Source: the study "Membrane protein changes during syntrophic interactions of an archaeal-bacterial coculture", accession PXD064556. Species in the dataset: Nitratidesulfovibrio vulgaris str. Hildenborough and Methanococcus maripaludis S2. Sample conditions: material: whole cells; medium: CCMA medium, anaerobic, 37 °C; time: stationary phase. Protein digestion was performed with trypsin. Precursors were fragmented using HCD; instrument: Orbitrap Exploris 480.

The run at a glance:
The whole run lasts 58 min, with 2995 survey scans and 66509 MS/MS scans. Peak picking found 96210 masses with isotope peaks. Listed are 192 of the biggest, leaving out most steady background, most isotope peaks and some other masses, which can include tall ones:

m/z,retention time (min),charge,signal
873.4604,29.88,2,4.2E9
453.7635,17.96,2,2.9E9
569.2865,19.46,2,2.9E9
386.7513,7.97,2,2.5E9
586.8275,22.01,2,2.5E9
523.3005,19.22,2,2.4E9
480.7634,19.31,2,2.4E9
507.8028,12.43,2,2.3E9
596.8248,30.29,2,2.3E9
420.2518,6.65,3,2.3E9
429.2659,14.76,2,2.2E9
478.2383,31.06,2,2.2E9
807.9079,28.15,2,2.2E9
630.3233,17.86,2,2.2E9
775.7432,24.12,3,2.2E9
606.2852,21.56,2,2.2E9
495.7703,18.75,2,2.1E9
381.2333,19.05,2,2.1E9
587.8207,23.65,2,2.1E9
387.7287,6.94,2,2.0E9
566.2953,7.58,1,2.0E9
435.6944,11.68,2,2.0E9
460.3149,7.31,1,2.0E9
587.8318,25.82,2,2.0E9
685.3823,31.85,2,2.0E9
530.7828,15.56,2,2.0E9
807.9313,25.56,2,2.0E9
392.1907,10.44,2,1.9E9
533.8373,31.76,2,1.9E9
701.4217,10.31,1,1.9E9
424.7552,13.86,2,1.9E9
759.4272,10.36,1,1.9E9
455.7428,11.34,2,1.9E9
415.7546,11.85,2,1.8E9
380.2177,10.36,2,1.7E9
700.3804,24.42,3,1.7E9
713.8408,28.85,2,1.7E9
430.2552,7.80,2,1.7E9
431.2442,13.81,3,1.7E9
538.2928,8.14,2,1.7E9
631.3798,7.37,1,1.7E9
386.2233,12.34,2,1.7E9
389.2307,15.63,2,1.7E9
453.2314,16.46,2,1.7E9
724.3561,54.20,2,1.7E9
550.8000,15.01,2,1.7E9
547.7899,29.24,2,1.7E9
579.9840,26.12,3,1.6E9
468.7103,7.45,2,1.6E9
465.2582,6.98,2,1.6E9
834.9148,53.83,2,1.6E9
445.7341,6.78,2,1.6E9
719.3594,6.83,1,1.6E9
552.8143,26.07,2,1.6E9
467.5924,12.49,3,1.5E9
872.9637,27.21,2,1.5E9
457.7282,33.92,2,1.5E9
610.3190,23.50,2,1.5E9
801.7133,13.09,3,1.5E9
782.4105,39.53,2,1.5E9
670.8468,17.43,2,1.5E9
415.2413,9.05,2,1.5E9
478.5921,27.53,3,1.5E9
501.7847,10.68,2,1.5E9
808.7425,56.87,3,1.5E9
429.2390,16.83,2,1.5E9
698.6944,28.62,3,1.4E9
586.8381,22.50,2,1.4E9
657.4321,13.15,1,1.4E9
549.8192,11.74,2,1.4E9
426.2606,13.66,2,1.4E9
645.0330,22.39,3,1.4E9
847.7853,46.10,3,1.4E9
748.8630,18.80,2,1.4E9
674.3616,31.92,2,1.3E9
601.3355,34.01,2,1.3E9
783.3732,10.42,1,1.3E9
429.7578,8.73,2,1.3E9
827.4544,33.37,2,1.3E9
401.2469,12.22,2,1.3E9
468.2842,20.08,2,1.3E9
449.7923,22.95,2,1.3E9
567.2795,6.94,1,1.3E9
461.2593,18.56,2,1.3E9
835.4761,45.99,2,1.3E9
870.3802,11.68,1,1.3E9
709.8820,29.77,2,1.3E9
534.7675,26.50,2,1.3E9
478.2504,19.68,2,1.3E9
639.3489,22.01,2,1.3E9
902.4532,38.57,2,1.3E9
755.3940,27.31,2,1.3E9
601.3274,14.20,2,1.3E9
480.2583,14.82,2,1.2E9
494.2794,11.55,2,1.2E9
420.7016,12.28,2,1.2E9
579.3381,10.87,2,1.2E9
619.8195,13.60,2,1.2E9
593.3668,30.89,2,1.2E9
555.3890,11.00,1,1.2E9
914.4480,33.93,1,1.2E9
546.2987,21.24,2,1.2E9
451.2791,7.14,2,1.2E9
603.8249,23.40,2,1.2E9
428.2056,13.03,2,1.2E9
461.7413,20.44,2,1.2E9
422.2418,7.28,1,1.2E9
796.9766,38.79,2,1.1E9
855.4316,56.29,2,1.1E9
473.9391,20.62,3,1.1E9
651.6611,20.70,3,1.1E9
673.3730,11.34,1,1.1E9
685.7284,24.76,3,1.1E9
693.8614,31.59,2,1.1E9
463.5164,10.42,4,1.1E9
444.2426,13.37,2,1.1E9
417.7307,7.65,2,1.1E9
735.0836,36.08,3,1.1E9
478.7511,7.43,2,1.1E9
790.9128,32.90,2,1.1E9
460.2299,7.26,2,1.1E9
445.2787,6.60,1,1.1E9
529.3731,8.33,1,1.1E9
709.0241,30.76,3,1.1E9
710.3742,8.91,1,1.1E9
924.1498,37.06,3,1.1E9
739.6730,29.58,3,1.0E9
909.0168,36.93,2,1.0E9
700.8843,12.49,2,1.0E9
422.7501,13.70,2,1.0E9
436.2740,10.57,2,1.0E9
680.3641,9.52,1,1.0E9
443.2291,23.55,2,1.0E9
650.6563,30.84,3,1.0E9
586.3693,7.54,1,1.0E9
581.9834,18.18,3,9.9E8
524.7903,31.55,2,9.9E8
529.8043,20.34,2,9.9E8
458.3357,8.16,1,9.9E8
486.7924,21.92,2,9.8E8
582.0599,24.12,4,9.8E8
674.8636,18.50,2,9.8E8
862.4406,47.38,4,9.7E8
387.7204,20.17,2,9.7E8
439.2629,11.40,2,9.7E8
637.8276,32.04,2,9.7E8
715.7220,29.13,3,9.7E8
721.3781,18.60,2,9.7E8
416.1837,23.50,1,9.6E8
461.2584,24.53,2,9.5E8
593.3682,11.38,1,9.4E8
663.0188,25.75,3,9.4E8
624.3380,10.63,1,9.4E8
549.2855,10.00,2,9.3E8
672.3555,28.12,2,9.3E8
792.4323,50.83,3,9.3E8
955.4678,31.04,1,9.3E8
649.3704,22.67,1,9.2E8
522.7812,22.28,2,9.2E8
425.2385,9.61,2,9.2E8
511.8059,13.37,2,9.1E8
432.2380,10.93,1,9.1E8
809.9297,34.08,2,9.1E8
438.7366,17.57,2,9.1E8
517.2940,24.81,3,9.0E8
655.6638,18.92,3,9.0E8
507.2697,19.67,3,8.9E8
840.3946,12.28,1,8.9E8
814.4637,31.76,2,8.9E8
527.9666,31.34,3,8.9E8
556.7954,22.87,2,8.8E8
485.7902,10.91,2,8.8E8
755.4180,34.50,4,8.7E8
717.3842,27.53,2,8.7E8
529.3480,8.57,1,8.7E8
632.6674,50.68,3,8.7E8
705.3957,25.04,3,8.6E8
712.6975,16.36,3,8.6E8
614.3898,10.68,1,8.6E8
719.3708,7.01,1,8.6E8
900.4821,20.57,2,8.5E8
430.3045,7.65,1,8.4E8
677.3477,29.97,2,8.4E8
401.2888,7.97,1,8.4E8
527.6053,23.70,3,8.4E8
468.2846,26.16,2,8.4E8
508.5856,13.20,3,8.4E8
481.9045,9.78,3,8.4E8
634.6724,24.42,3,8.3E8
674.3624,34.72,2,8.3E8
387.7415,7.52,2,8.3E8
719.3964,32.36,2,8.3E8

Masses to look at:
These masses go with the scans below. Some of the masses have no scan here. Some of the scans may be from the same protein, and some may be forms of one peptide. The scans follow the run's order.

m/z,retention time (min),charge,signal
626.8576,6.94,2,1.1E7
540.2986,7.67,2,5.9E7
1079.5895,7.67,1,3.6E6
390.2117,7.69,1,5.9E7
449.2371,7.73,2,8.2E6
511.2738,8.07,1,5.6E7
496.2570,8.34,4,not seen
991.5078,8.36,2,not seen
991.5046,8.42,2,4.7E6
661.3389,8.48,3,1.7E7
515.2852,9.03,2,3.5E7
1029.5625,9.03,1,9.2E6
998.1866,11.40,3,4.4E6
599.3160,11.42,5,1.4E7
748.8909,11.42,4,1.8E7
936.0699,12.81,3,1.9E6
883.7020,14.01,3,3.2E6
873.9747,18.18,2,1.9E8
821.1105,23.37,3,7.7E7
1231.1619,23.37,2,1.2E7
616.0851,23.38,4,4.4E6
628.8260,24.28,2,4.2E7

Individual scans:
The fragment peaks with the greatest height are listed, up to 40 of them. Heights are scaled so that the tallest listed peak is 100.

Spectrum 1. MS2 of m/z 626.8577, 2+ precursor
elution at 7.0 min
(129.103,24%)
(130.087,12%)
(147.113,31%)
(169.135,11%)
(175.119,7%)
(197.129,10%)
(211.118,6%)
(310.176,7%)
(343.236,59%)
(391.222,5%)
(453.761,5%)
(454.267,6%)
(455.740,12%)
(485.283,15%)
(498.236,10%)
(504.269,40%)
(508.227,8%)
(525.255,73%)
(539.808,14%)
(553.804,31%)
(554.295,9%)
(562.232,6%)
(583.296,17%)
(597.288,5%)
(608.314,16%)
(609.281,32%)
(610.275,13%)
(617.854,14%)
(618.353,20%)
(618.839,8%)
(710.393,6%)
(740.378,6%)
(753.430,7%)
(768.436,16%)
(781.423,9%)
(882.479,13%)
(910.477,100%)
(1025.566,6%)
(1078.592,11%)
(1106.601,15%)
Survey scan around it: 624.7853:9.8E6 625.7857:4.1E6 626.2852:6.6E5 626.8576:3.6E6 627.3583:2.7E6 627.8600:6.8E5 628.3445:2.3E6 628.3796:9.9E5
Fragment assignments: y(1) (147.113) | y(3) (343.236) | y(7) (768.436) | y(9) (1025.566) | b(4) (485.283) | b(6) (710.393) | b(7)^2 (391.222) | b(8) (910.477) | b(8)^2 (455.740) | b(9)^2 (504.269) | b(10) (1106.601) | b(10)^2 (553.804) | y(1)-18 (129.103) | y(1)-17 (130.087) | y(4)-18 (454.267) | b(2)-17 (211.118) | a(8) (882.479) | p-18^2 (617.854) | int. PV-28 (169.135) | int. PV (197.129) | p-18^2 M+1 (618.353)
Best match: ARKEPQAEPVK
Confidence: near certain
Protein: Translation initiation factor IF-2 (infB, Q72ER1, Nitratidesulfovibrio vulgaris)

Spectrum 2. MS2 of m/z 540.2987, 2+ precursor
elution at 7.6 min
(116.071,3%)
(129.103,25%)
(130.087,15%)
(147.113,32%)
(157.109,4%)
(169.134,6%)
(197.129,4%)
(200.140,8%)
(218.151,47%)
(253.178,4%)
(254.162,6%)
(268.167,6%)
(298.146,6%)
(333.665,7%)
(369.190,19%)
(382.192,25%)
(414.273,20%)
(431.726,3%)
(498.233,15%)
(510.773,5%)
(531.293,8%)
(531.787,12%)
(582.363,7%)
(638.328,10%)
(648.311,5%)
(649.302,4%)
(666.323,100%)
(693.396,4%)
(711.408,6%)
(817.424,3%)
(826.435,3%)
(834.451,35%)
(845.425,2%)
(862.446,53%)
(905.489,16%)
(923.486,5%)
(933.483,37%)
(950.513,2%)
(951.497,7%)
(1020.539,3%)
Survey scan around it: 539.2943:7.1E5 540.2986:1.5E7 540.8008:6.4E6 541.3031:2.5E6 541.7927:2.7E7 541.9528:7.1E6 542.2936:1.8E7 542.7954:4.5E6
Fragment assignments: y(1) (147.113) | y(2) (218.151) | y(4) (414.273) | y(6) (582.363) | y(7) (711.408) | y(8) (826.435) | y(9) (923.486) | b(2) (254.162) | b(3) (369.190) | b(4) (498.233) | b(5)^2 (298.146) | b(6) (666.323) | b(6)^2 (333.665) | b(7)^2 (382.192) | b(8) (862.446) | b(8)^2 (431.726) | b(9) (933.483) | y(1)-18 (129.103) | y(1)-17 (130.087) | y(2)-18 (200.140) | y(7)-18 (693.396) | b(6)-18 (648.311) | b(6)-17 (649.302) | b(8)-17 (845.425) | a(6) (638.328) | a(8) (834.451) | a(9) (905.489) | p-18^2 (531.293) | p-17^2 (531.787) | int. PV-28 (169.134) | int. PV (197.129) | int. APV (268.167)
Best match: RPDEPAPVAK
Confidence: near certain
Protein: Translation initiation factor IF-2 (infB, Q72ER1, Nitratidesulfovibrio vulgaris)

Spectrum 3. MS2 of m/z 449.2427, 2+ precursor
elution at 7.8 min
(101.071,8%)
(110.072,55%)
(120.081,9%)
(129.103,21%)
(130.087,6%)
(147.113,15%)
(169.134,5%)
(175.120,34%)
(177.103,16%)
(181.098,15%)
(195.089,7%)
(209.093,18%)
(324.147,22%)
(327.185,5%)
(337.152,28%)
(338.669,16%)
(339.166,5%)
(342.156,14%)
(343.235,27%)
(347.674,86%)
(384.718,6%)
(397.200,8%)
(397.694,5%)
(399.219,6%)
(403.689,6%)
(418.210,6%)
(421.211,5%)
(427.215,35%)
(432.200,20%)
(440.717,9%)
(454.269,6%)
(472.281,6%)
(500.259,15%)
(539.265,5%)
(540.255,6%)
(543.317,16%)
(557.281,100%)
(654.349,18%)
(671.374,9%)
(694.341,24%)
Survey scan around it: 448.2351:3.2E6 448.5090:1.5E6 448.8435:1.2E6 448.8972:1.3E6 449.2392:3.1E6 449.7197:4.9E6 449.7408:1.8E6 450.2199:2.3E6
Fragment assignments: y(1) (147.113) | y(3) (343.235) | y(4) (472.281) | y(5) (543.317) | y(6) (671.374) | y(7)^2 (384.718) | y(1)-18 (129.103) | y(1)-17 (130.087) | y(4)-18 (454.269) | y(6)-17 (654.349) | y(6)-18^2 (327.185) | b(2)-18 (209.093) | b(3)-18 (337.152) | Imm-Q (101.071)
Best match: EPQAEPVK
Confidence: near certain
Protein: Translation initiation factor IF-2 (infB, Q72ER1, Nitratidesulfovibrio vulgaris)

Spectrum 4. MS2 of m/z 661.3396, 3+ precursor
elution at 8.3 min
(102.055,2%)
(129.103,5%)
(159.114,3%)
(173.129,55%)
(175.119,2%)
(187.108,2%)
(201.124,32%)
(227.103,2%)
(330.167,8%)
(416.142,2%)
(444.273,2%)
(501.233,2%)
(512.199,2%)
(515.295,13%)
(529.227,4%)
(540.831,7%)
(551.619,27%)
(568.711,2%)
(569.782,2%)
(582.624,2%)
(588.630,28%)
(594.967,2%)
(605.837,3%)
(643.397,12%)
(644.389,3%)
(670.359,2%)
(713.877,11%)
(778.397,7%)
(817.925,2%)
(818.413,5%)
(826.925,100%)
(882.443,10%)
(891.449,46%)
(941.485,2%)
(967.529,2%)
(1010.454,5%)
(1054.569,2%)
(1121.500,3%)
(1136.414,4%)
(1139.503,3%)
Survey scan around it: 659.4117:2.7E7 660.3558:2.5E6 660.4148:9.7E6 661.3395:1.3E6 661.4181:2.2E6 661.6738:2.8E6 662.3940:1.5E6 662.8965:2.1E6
Fragment assignments: y(1) (175.119) | y(5) (515.295) | y(6) (643.397) | y(10) (1054.569) | y(11)^2 (605.837) | y(12)^2 (670.359) | y(13)^2 (713.877) | y(14)^2 (778.397) | y(15)^2 (826.925) | y(15)^3 (551.619) | y(16)^2 (891.449) | b(2) (201.124) | b(3) (330.167) | b(15)^2 (818.413) | y(15)-18^2 (817.925) | y(16)-18^2 (882.443) | a(2) (173.129) | int. EP (227.103) | Imm-E (102.055)
Best match: TVEPESERPQADKPATAR
Confidence: near certain
Protein: Translation initiation factor IF-2 (infB, Q72ER1, Nitratidesulfovibrio vulgaris)

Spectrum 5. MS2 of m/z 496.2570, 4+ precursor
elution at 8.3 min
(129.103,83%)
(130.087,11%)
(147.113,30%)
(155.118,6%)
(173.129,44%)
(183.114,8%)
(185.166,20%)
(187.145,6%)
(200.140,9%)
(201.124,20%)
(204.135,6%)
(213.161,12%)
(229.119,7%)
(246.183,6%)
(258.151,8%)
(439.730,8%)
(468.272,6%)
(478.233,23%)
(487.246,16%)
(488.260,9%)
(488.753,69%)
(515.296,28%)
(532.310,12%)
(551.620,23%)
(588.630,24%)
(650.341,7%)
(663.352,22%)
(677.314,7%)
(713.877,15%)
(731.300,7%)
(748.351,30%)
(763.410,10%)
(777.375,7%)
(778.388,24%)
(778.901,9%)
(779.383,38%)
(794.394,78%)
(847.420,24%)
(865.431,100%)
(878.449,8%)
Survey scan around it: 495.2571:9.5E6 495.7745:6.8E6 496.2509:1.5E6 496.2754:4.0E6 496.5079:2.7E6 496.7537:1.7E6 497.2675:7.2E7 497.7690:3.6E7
Same neutral mass as scan 4, in a different charge state and at about the same time. Recurring here: that scan's b(2), y(5), y(13)^2 and y(15)^3.
Fragment assignments: y(5) (515.296) | y(5)^2 (258.151) | y(13)^2 (713.877) | y(15)^3 (551.620) | b(2) (201.124) | b(2)-18 (183.114) | a(2) (173.129)
Best match: TVEPESERPQADKPATAR
Confidence: very likely
Protein: Translation initiation factor IF-2 (infB, Q72ER1, Nitratidesulfovibrio vulgaris)

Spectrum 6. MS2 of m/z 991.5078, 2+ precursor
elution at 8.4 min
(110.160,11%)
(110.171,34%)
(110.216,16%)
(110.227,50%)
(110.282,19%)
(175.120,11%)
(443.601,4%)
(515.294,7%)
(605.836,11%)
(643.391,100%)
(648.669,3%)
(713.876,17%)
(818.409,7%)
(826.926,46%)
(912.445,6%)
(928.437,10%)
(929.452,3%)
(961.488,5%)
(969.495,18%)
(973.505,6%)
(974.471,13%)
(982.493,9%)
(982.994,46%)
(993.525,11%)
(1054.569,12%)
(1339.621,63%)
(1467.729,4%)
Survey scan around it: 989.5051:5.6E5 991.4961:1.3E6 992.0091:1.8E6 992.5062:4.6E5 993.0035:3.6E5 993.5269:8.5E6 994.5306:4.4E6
The same neutral mass as scan 4, in a different charge state and at about the same time. Shared peaks include that scan's b(15)^2, y(1), y(5), y(6), y(10), y(11)^2, y(13)^2 and y(15)^2.
Fragment assignments: y(1) (175.120) | y(5) (515.294) | y(6) (643.391) | y(10) (1054.569) | y(11)^2 (605.836) | y(13)^2 (713.876) | y(15)^2 (826.926) | b(8) (928.437) | b(12) (1339.621) | b(13) (1467.729) | b(15)^2 (818.409) | p-18^2 (982.493) | p-17^2 (982.994)
Best match: TVEPESERPQADKPATAR
Confidence: very likely
Protein: Translation initiation factor IF-2 (infB, Q72ER1, Nitratidesulfovibrio vulgaris)

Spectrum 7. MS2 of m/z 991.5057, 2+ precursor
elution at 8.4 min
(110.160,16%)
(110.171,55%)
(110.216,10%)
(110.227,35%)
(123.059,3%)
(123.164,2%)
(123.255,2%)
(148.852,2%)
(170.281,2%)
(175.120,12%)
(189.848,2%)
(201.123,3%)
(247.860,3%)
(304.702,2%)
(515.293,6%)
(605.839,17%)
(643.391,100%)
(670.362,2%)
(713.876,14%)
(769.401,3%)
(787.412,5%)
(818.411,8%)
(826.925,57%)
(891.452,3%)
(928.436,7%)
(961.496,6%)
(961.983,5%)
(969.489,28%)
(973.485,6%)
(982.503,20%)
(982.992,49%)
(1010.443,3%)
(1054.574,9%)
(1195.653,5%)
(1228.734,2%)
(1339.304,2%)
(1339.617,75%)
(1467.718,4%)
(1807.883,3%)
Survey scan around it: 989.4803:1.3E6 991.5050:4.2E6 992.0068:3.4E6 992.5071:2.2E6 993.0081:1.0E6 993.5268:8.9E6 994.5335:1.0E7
The same neutral mass as scan 4, in a different charge state and at about the same time. Recurring here: scan 4's y(5), y(6), y(10), y(11)^2, y(12)^2, y(13)^2, y(15)^2 and y(16)^2.
Fragment assignments: y(1) (175.120) | y(5) (515.293) | y(6) (643.391) | y(10) (1054.574) | y(11)^2 (605.839) | y(12)^2 (670.362) | y(13)^2 (713.876) | y(15)^2 (826.925) | y(16)^2 (891.452) | b(2) (201.123) | b(8) (928.436) | b(12) (1339.617) | b(13) (1467.718) | b(15)^2 (818.411) | b(17) (1807.883) | y(14)-18^2 (769.401) | p-18^2 (982.503) | p-17^2 (982.992)
Best match: TVEPESERPQADKPATAR
Confidence: near certain
Protein: Translation initiation factor IF-2 (infB, Q72ER1, Nitratidesulfovibrio vulgaris)

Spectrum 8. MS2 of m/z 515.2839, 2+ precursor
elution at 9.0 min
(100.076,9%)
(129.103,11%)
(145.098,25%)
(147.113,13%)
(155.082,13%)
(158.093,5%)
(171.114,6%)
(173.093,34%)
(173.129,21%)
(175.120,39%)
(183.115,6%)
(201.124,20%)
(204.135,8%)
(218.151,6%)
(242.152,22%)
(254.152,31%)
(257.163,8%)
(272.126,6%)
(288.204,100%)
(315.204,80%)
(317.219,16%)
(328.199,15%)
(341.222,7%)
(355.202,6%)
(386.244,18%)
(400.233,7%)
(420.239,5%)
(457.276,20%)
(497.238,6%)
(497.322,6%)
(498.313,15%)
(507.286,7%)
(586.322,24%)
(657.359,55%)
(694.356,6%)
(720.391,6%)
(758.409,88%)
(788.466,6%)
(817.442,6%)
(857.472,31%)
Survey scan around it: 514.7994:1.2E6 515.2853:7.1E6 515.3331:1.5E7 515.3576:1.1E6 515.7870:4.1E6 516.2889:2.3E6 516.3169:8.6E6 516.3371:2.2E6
Fragment assignments: y(1) (147.113) | y(2) (218.151) | y(3) (315.204) | y(4) (386.244) | y(5) (457.276) | y(6) (586.322) | y(7) (657.359) | y(8) (758.409) | y(9) (857.472) | b(2) (173.093) | y(1)-18 (129.103) | y(2)-17 (201.124) | y(9)-18^2 (420.239) | b(2)-18 (155.082) | b(3)-18 (254.152) | b(4)-18 (355.202) | a(2) (145.098) | int. AEA (272.126)
Best match: ATVTAEAAPAK
Confidence: near certain
Protein: Translation initiation factor IF-2 (infB, Q72ER1, Nitratidesulfovibrio vulgaris)

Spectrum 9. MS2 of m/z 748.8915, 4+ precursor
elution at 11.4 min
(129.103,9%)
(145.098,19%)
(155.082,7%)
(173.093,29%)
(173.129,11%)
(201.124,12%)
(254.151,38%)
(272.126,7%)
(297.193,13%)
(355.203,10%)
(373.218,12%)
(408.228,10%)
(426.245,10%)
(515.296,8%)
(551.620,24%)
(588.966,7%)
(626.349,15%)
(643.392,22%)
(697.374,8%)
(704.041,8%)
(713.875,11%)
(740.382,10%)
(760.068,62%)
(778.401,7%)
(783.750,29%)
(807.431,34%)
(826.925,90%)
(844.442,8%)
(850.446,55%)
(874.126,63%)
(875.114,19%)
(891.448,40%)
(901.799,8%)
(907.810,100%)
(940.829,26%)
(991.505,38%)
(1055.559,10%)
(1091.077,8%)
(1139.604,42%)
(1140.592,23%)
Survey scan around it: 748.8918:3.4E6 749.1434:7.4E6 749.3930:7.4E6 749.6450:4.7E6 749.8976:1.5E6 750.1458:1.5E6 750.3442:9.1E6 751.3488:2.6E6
Against scan 6, the neutral mass is about 1010.54 Da heavier. Recurring here: scan 6's y(5), y(6), y(13)^2 and y(15)^2.
Fragment assignments: y(5) (515.296) | y(6) (643.392) | y(13)^2 (713.875) | y(14)^2 (778.401) | y(15)^2 (826.925) | y(15)^3 (551.620) | y(16)^2 (891.448) | y(18)^2 (991.505) | y(19)^2 (1055.559) | y(19)^3 (704.041) | y(20)^2 (1091.077) | y(21)^2 (1139.604) | y(21)^3 (760.068) | y(22)^3 (783.750) | y(23)^3 (807.431) | y(24)^3 (850.446) | y(25)^3 (874.126) | y(26)^3 (907.810) | y(27)^3 (940.829) | b(2) (173.093) | b(4) (373.218) | b(2)-18 (155.082) | b(3)-18 (254.151) | b(4)-18 (355.203) | b(5)-18 (426.245) | a(2) (145.098) | int. TV-28 (173.129) | int. TV (201.124) | int. AEA (272.126) | int. PAK (297.193)
Best match: ATVTAEAAPAKTVEPESERPQADKPATAR
Confidence: near certain
Protein: Translation initiation factor IF-2 (infB, Q72ER1, Nitratidesulfovibrio vulgaris)

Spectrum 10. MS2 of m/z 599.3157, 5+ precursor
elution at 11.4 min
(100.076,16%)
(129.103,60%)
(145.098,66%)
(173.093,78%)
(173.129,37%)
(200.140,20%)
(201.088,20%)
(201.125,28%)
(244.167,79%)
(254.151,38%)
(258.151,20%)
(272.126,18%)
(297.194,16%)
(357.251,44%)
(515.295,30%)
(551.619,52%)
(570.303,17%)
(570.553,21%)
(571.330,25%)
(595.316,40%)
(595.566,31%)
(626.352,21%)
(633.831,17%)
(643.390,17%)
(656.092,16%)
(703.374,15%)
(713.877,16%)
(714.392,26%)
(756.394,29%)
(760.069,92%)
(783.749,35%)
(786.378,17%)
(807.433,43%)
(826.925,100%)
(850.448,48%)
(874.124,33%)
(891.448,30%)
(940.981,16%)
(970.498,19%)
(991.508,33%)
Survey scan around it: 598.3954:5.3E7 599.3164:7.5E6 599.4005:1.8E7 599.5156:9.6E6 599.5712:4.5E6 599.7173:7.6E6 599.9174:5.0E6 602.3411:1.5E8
Same neutral mass as scan 9, at another charge and at about the same time. Recurring here: scan 9's y(15)^3, y(16)^2, y(18)^2, y(21)^3, y(22)^3, y(23)^3, y(24)^3 and y(25)^3.
Fragment assignments: y(5) (515.295) | y(5)^2 (258.151) | y(6) (643.390) | y(13)^2 (713.877) | y(15)^2 (826.925) | y(15)^3 (551.619) | y(16)^2 (891.448) | y(17)^2 (940.981) | y(18)^2 (991.508) | y(21)^3 (760.069) | y(22)^3 (783.749) | y(23)^3 (807.433) | y(24)^3 (850.448) | y(25)^3 (874.124) | b(2) (173.093) | b(3)-18 (254.151) | a(2) (145.098) | a(3) (244.167) | int. TV-28 (173.129) | int. AK (200.140) | int. AE (201.088) | int. TV (201.125) | int. AEA (272.126) | int. PAK (297.194) | int. PAKTVE (626.352)
Best match: ATVTAEAAPAKTVEPESERPQADKPATAR
Confidence: very likely
Protein: Translation initiation factor IF-2 (infB, Q72ER1, Nitratidesulfovibrio vulgaris)

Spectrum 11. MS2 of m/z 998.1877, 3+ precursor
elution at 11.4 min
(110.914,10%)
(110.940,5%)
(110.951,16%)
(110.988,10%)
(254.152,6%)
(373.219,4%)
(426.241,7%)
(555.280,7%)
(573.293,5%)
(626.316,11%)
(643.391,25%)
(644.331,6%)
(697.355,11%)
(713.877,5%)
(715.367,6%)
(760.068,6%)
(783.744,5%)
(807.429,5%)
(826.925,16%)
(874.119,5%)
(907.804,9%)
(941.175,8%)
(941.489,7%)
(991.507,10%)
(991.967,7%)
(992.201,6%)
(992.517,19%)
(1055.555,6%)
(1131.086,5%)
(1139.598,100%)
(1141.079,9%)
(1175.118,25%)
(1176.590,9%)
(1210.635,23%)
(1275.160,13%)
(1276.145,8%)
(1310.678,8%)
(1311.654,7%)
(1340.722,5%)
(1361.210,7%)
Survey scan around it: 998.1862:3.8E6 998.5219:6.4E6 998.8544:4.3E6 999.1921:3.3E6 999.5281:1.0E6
Same neutral mass as scan 10, in a different charge state and at about the same time. The peaks in common include scan 10's y(6), y(13)^2, y(15)^2 and y(18)^2.
Fragment assignments: y(6) (643.391) | y(13)^2 (713.877) | y(15)^2 (826.925) | y(18)^2 (991.507) | y(19)^2 (1055.555) | y(21)^2 (1139.598) | y(22)^2 (1175.118) | y(23)^2 (1210.635) | y(24)^2 (1275.160) | y(25)^2 (1310.678) | y(26)^2 (1361.210) | y(26)^3 (907.804) | b(6) (573.293) | b(7) (644.331) | b(8) (715.367) | b(14) (1340.722) | y(21)-17^2 (1131.086) | b(3)-18 (254.152) | b(5)-18 (426.241) | b(6)-18 (555.280) | b(7)-18 (626.316) | b(8)-18 (697.355) | p-17^3 (992.517)
Best match: ATVTAEAAPAKTVEPESERPQADKPATAR
Confidence: very likely
Protein: Translation initiation factor IF-2 (infB, Q72ER1, Nitratidesulfovibrio vulgaris)

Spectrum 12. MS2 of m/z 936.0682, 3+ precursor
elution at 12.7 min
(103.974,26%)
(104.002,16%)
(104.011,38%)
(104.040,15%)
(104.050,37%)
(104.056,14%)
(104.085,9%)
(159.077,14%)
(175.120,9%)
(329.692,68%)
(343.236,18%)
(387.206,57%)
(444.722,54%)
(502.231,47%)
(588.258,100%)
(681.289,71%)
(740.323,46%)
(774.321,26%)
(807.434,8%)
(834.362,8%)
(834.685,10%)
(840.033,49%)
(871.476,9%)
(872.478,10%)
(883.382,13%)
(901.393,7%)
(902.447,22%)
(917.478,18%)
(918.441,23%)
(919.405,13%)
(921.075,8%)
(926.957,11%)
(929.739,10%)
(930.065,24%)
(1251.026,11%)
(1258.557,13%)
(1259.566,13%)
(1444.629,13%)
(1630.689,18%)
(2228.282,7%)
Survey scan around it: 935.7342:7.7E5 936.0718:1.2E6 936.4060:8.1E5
Fragment assignments: y(1) (175.120) | y(5)^2 (329.692) | y(6)^2 (387.206) | y(7)^2 (444.722) | y(8)^2 (502.231) | y(10)^2 (588.258) | y(12)^2 (681.289) | y(14)^2 (774.321) | y(23)^3 (840.033) | b(2) (159.077) | b(12) (1258.557) | b(14) (1444.629) | b(16) (1630.689) | y(23)-17^2 (1251.026) | p-18^3 (929.739) | p-17^3 (930.065) | b(12) M+1 (1259.566)
Best match: SAEPSDTVERADADADGDDDDAQQRR selected as M+1
Confidence: very likely
Protein: Translation initiation factor IF-2 (infB, Q72ER1, Nitratidesulfovibrio vulgaris)

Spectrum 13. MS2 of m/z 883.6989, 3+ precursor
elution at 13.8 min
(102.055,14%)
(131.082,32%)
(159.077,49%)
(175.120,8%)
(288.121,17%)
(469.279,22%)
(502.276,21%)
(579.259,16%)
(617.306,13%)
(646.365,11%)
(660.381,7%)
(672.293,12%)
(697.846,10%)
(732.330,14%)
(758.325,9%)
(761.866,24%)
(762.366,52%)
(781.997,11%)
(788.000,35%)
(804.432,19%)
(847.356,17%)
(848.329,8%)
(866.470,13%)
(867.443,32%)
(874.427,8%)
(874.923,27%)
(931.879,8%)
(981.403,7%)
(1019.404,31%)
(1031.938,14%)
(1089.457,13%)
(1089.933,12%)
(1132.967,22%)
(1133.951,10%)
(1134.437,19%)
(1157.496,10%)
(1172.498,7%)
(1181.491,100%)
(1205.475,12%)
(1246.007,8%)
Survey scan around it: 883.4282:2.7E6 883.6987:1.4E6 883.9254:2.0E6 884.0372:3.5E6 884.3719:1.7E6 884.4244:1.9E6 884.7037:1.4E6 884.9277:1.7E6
Fragment assignments: y(1) (175.120) | y(4) (502.276) | y(5) (617.306) | y(6) (732.330) | y(7) (847.356) | y(9) (1019.404) | y(10) (1134.437) | y(11) (1205.475) | y(17)^2 (931.879) | y(18)^2 (981.403) | y(19)^2 (1031.938) | y(20)^2 (1089.457) | y(21)^2 (1132.967) | y(22)^2 (1181.491) | y(22)^3 (788.000) | y(23)^2 (1246.007) | b(2) (159.077) | b(3) (288.121) | y(22)-18^2 (1172.498) | a(2) (131.082) | Imm-E (102.055)
Best match: SAEPSDTVERADADADGDDDDAQQR
Confidence: near certain
Protein: Translation initiation factor IF-2 (infB, Q72ER1, Nitratidesulfovibrio vulgaris)

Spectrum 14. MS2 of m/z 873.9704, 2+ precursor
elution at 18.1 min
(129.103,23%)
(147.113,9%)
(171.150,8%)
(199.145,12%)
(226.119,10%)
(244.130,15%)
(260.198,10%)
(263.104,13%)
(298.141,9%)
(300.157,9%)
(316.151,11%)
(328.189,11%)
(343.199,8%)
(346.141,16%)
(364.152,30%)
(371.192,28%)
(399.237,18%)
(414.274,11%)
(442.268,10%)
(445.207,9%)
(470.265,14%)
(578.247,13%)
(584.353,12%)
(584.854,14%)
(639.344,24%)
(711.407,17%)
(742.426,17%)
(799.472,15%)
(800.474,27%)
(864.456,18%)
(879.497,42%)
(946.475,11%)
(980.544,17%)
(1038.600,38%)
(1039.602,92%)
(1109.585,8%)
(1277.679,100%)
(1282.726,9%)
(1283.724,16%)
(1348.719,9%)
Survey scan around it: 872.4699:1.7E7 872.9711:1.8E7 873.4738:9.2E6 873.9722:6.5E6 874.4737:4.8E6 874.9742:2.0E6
Fragment assignments: y(1) (147.113) | y(4) (414.274) | y(7) (711.407) | y(9) (879.497) | y(10) (980.544) | y(11) (1109.585) | y(13) (1277.679) | y(13)^2 (639.344) | y(14) (1348.719) | b(2) (199.145) | b(3) (328.189) | b(5) (470.265) | y(1)-18 (129.103) | a(2) (171.150) | a(5) (442.268) | int. PAE (298.141) | int. VEA (300.157) | int. VEAA (371.192)
Best match: VVEAAPAETPAPEAPAVK
Confidence: near certain
Protein: Translation initiation factor IF-2 (infB, Q72ER1, Nitratidesulfovibrio vulgaris)

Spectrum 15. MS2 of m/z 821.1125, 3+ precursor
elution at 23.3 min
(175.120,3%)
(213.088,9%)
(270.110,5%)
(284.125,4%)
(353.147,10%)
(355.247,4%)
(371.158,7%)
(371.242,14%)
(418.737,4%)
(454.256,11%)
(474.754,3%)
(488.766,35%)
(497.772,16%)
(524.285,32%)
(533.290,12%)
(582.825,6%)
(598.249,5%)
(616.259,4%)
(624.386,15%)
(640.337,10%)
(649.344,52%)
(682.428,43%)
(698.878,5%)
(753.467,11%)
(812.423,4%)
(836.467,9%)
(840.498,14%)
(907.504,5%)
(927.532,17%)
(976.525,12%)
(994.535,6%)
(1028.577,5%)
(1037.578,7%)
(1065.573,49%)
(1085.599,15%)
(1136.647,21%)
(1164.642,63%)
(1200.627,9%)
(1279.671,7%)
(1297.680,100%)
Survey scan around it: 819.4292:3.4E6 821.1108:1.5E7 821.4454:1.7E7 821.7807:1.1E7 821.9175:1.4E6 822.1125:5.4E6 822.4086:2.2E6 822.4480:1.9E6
Fragment assignments: y(1) (175.120) | y(3) (371.242) | y(6) (682.428) | y(7) (753.467) | y(8) (840.498) | y(9) (927.532) | y(10) (1028.577) | y(11) (1085.599) | y(12) (1200.627) | y(13) (1297.680) | y(13)^2 (649.344) | y(14)^2 (698.878) | b(3) (355.247) | b(6) (624.386) | b(8) (836.467) | b(8)^2 (418.737) | b(9) (907.504) | b(9)^2 (454.256) | b(10) (994.535) | b(10)^2 (497.772) | b(11) (1065.573) | b(11)^2 (533.290) | b(12) (1164.642) | b(12)^2 (582.825) | y(13)-18 (1279.671) | y(13)-18^2 (640.337) | b(10)-18 (976.525) | b(10)-18^2 (488.766) | b(11)-18^2 (524.285) | a(11) (1037.578) | a(12) (1136.647) | int. PD (213.088) | int. PDG (270.110) | int. PDA (284.125) | int. PDAS (371.158)
Best match: VVRPATPDASAVPDGTSSAPTLPVR
Confidence: near certain
Protein: Translation initiation factor IF-2 (infB, Q72ER1, Nitratidesulfovibrio vulgaris)

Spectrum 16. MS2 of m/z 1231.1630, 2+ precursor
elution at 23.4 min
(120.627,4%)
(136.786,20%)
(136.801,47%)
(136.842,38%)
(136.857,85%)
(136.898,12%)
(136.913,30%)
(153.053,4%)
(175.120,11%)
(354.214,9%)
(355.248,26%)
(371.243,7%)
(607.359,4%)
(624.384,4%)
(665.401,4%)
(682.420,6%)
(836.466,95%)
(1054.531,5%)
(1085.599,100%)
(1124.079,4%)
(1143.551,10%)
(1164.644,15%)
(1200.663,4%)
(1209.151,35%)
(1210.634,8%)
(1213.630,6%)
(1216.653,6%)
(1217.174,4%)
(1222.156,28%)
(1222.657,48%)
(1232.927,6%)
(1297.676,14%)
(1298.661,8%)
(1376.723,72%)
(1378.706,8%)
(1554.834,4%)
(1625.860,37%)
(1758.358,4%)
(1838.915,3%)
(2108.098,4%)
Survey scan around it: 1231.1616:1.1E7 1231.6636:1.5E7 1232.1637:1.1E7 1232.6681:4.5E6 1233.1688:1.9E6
The same neutral mass as scan 15, at another charge and at about the same time. Shared peaks include that scan's b(6), b(8), b(12), y(1), y(3), y(6), y(11) and y(13).
Fragment assignments: y(1) (175.120) | y(3) (371.243) | y(6) (682.420) | y(11) (1085.599) | y(13) (1297.676) | y(16) (1554.834) | y(17) (1625.860) | b(3) (355.248) | b(6) (624.384) | b(8) (836.466) | b(12) (1164.644) | b(14) (1376.723) | y(3)-17 (354.214) | y(6)-17 (665.401) | b(6)-17 (607.359) | p-18^2 (1222.156) | p-17^2 (1222.657)
Best match: VVRPATPDASAVPDGTSSAPTLPVR
Confidence: very likely
Protein: Translation initiation factor IF-2 (infB, Q72ER1, Nitratidesulfovibrio vulgaris)

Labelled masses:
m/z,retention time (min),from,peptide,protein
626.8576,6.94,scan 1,ARKEPQAEPVK,infB
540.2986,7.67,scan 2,RPDEPAPVAK,infB
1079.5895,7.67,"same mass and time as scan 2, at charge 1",RPDEPAPVAK,infB
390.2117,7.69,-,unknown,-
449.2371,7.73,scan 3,EPQAEPVK,infB
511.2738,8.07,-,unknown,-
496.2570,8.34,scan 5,TVEPESERPQADKPATAR,infB
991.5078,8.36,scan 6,TVEPESERPQADKPATAR,infB
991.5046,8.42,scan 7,TVEPESERPQADKPATAR,infB
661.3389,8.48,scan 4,TVEPESERPQADKPATAR,infB
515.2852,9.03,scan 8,ATVTAEAAPAK,infB
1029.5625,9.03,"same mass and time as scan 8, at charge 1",ATVTAEAAPAK,infB
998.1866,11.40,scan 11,ATVTAEAAPAKTVEPESERPQADKPATAR,infB
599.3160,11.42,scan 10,ATVTAEAAPAKTVEPESERPQADKPATAR,infB
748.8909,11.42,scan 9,ATVTAEAAPAKTVEPESERPQADKPATAR,infB
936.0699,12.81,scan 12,SAEPSDTVERADADADGDDDDAQQRR selected as M+1,infB
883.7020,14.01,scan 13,SAEPSDTVERADADADGDDDDAQQR,infB
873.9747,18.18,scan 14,VVEAAPAETPAPEAPAVK,infB
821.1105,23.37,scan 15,VVRPATPDASAVPDGTSSAPTLPVR,infB
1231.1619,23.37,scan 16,VVRPATPDASAVPDGTSSAPTLPVR,infB
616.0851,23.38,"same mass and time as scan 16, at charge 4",VVRPATPDASAVPDGTSSAPTLPVR,infB
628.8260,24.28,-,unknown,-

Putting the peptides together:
- Scans 1, 2, 3, 4, 5, 6, 7, 8, 9, 10, 11, 12, 13, 14, 15 and 16: 10 peptides of Translation initiation factor IF-2 (infB, Q72ER1, Nitratidesulfovibrio vulgaris). These scans cover residues 129-139 and 145-252 of its 1079 residues.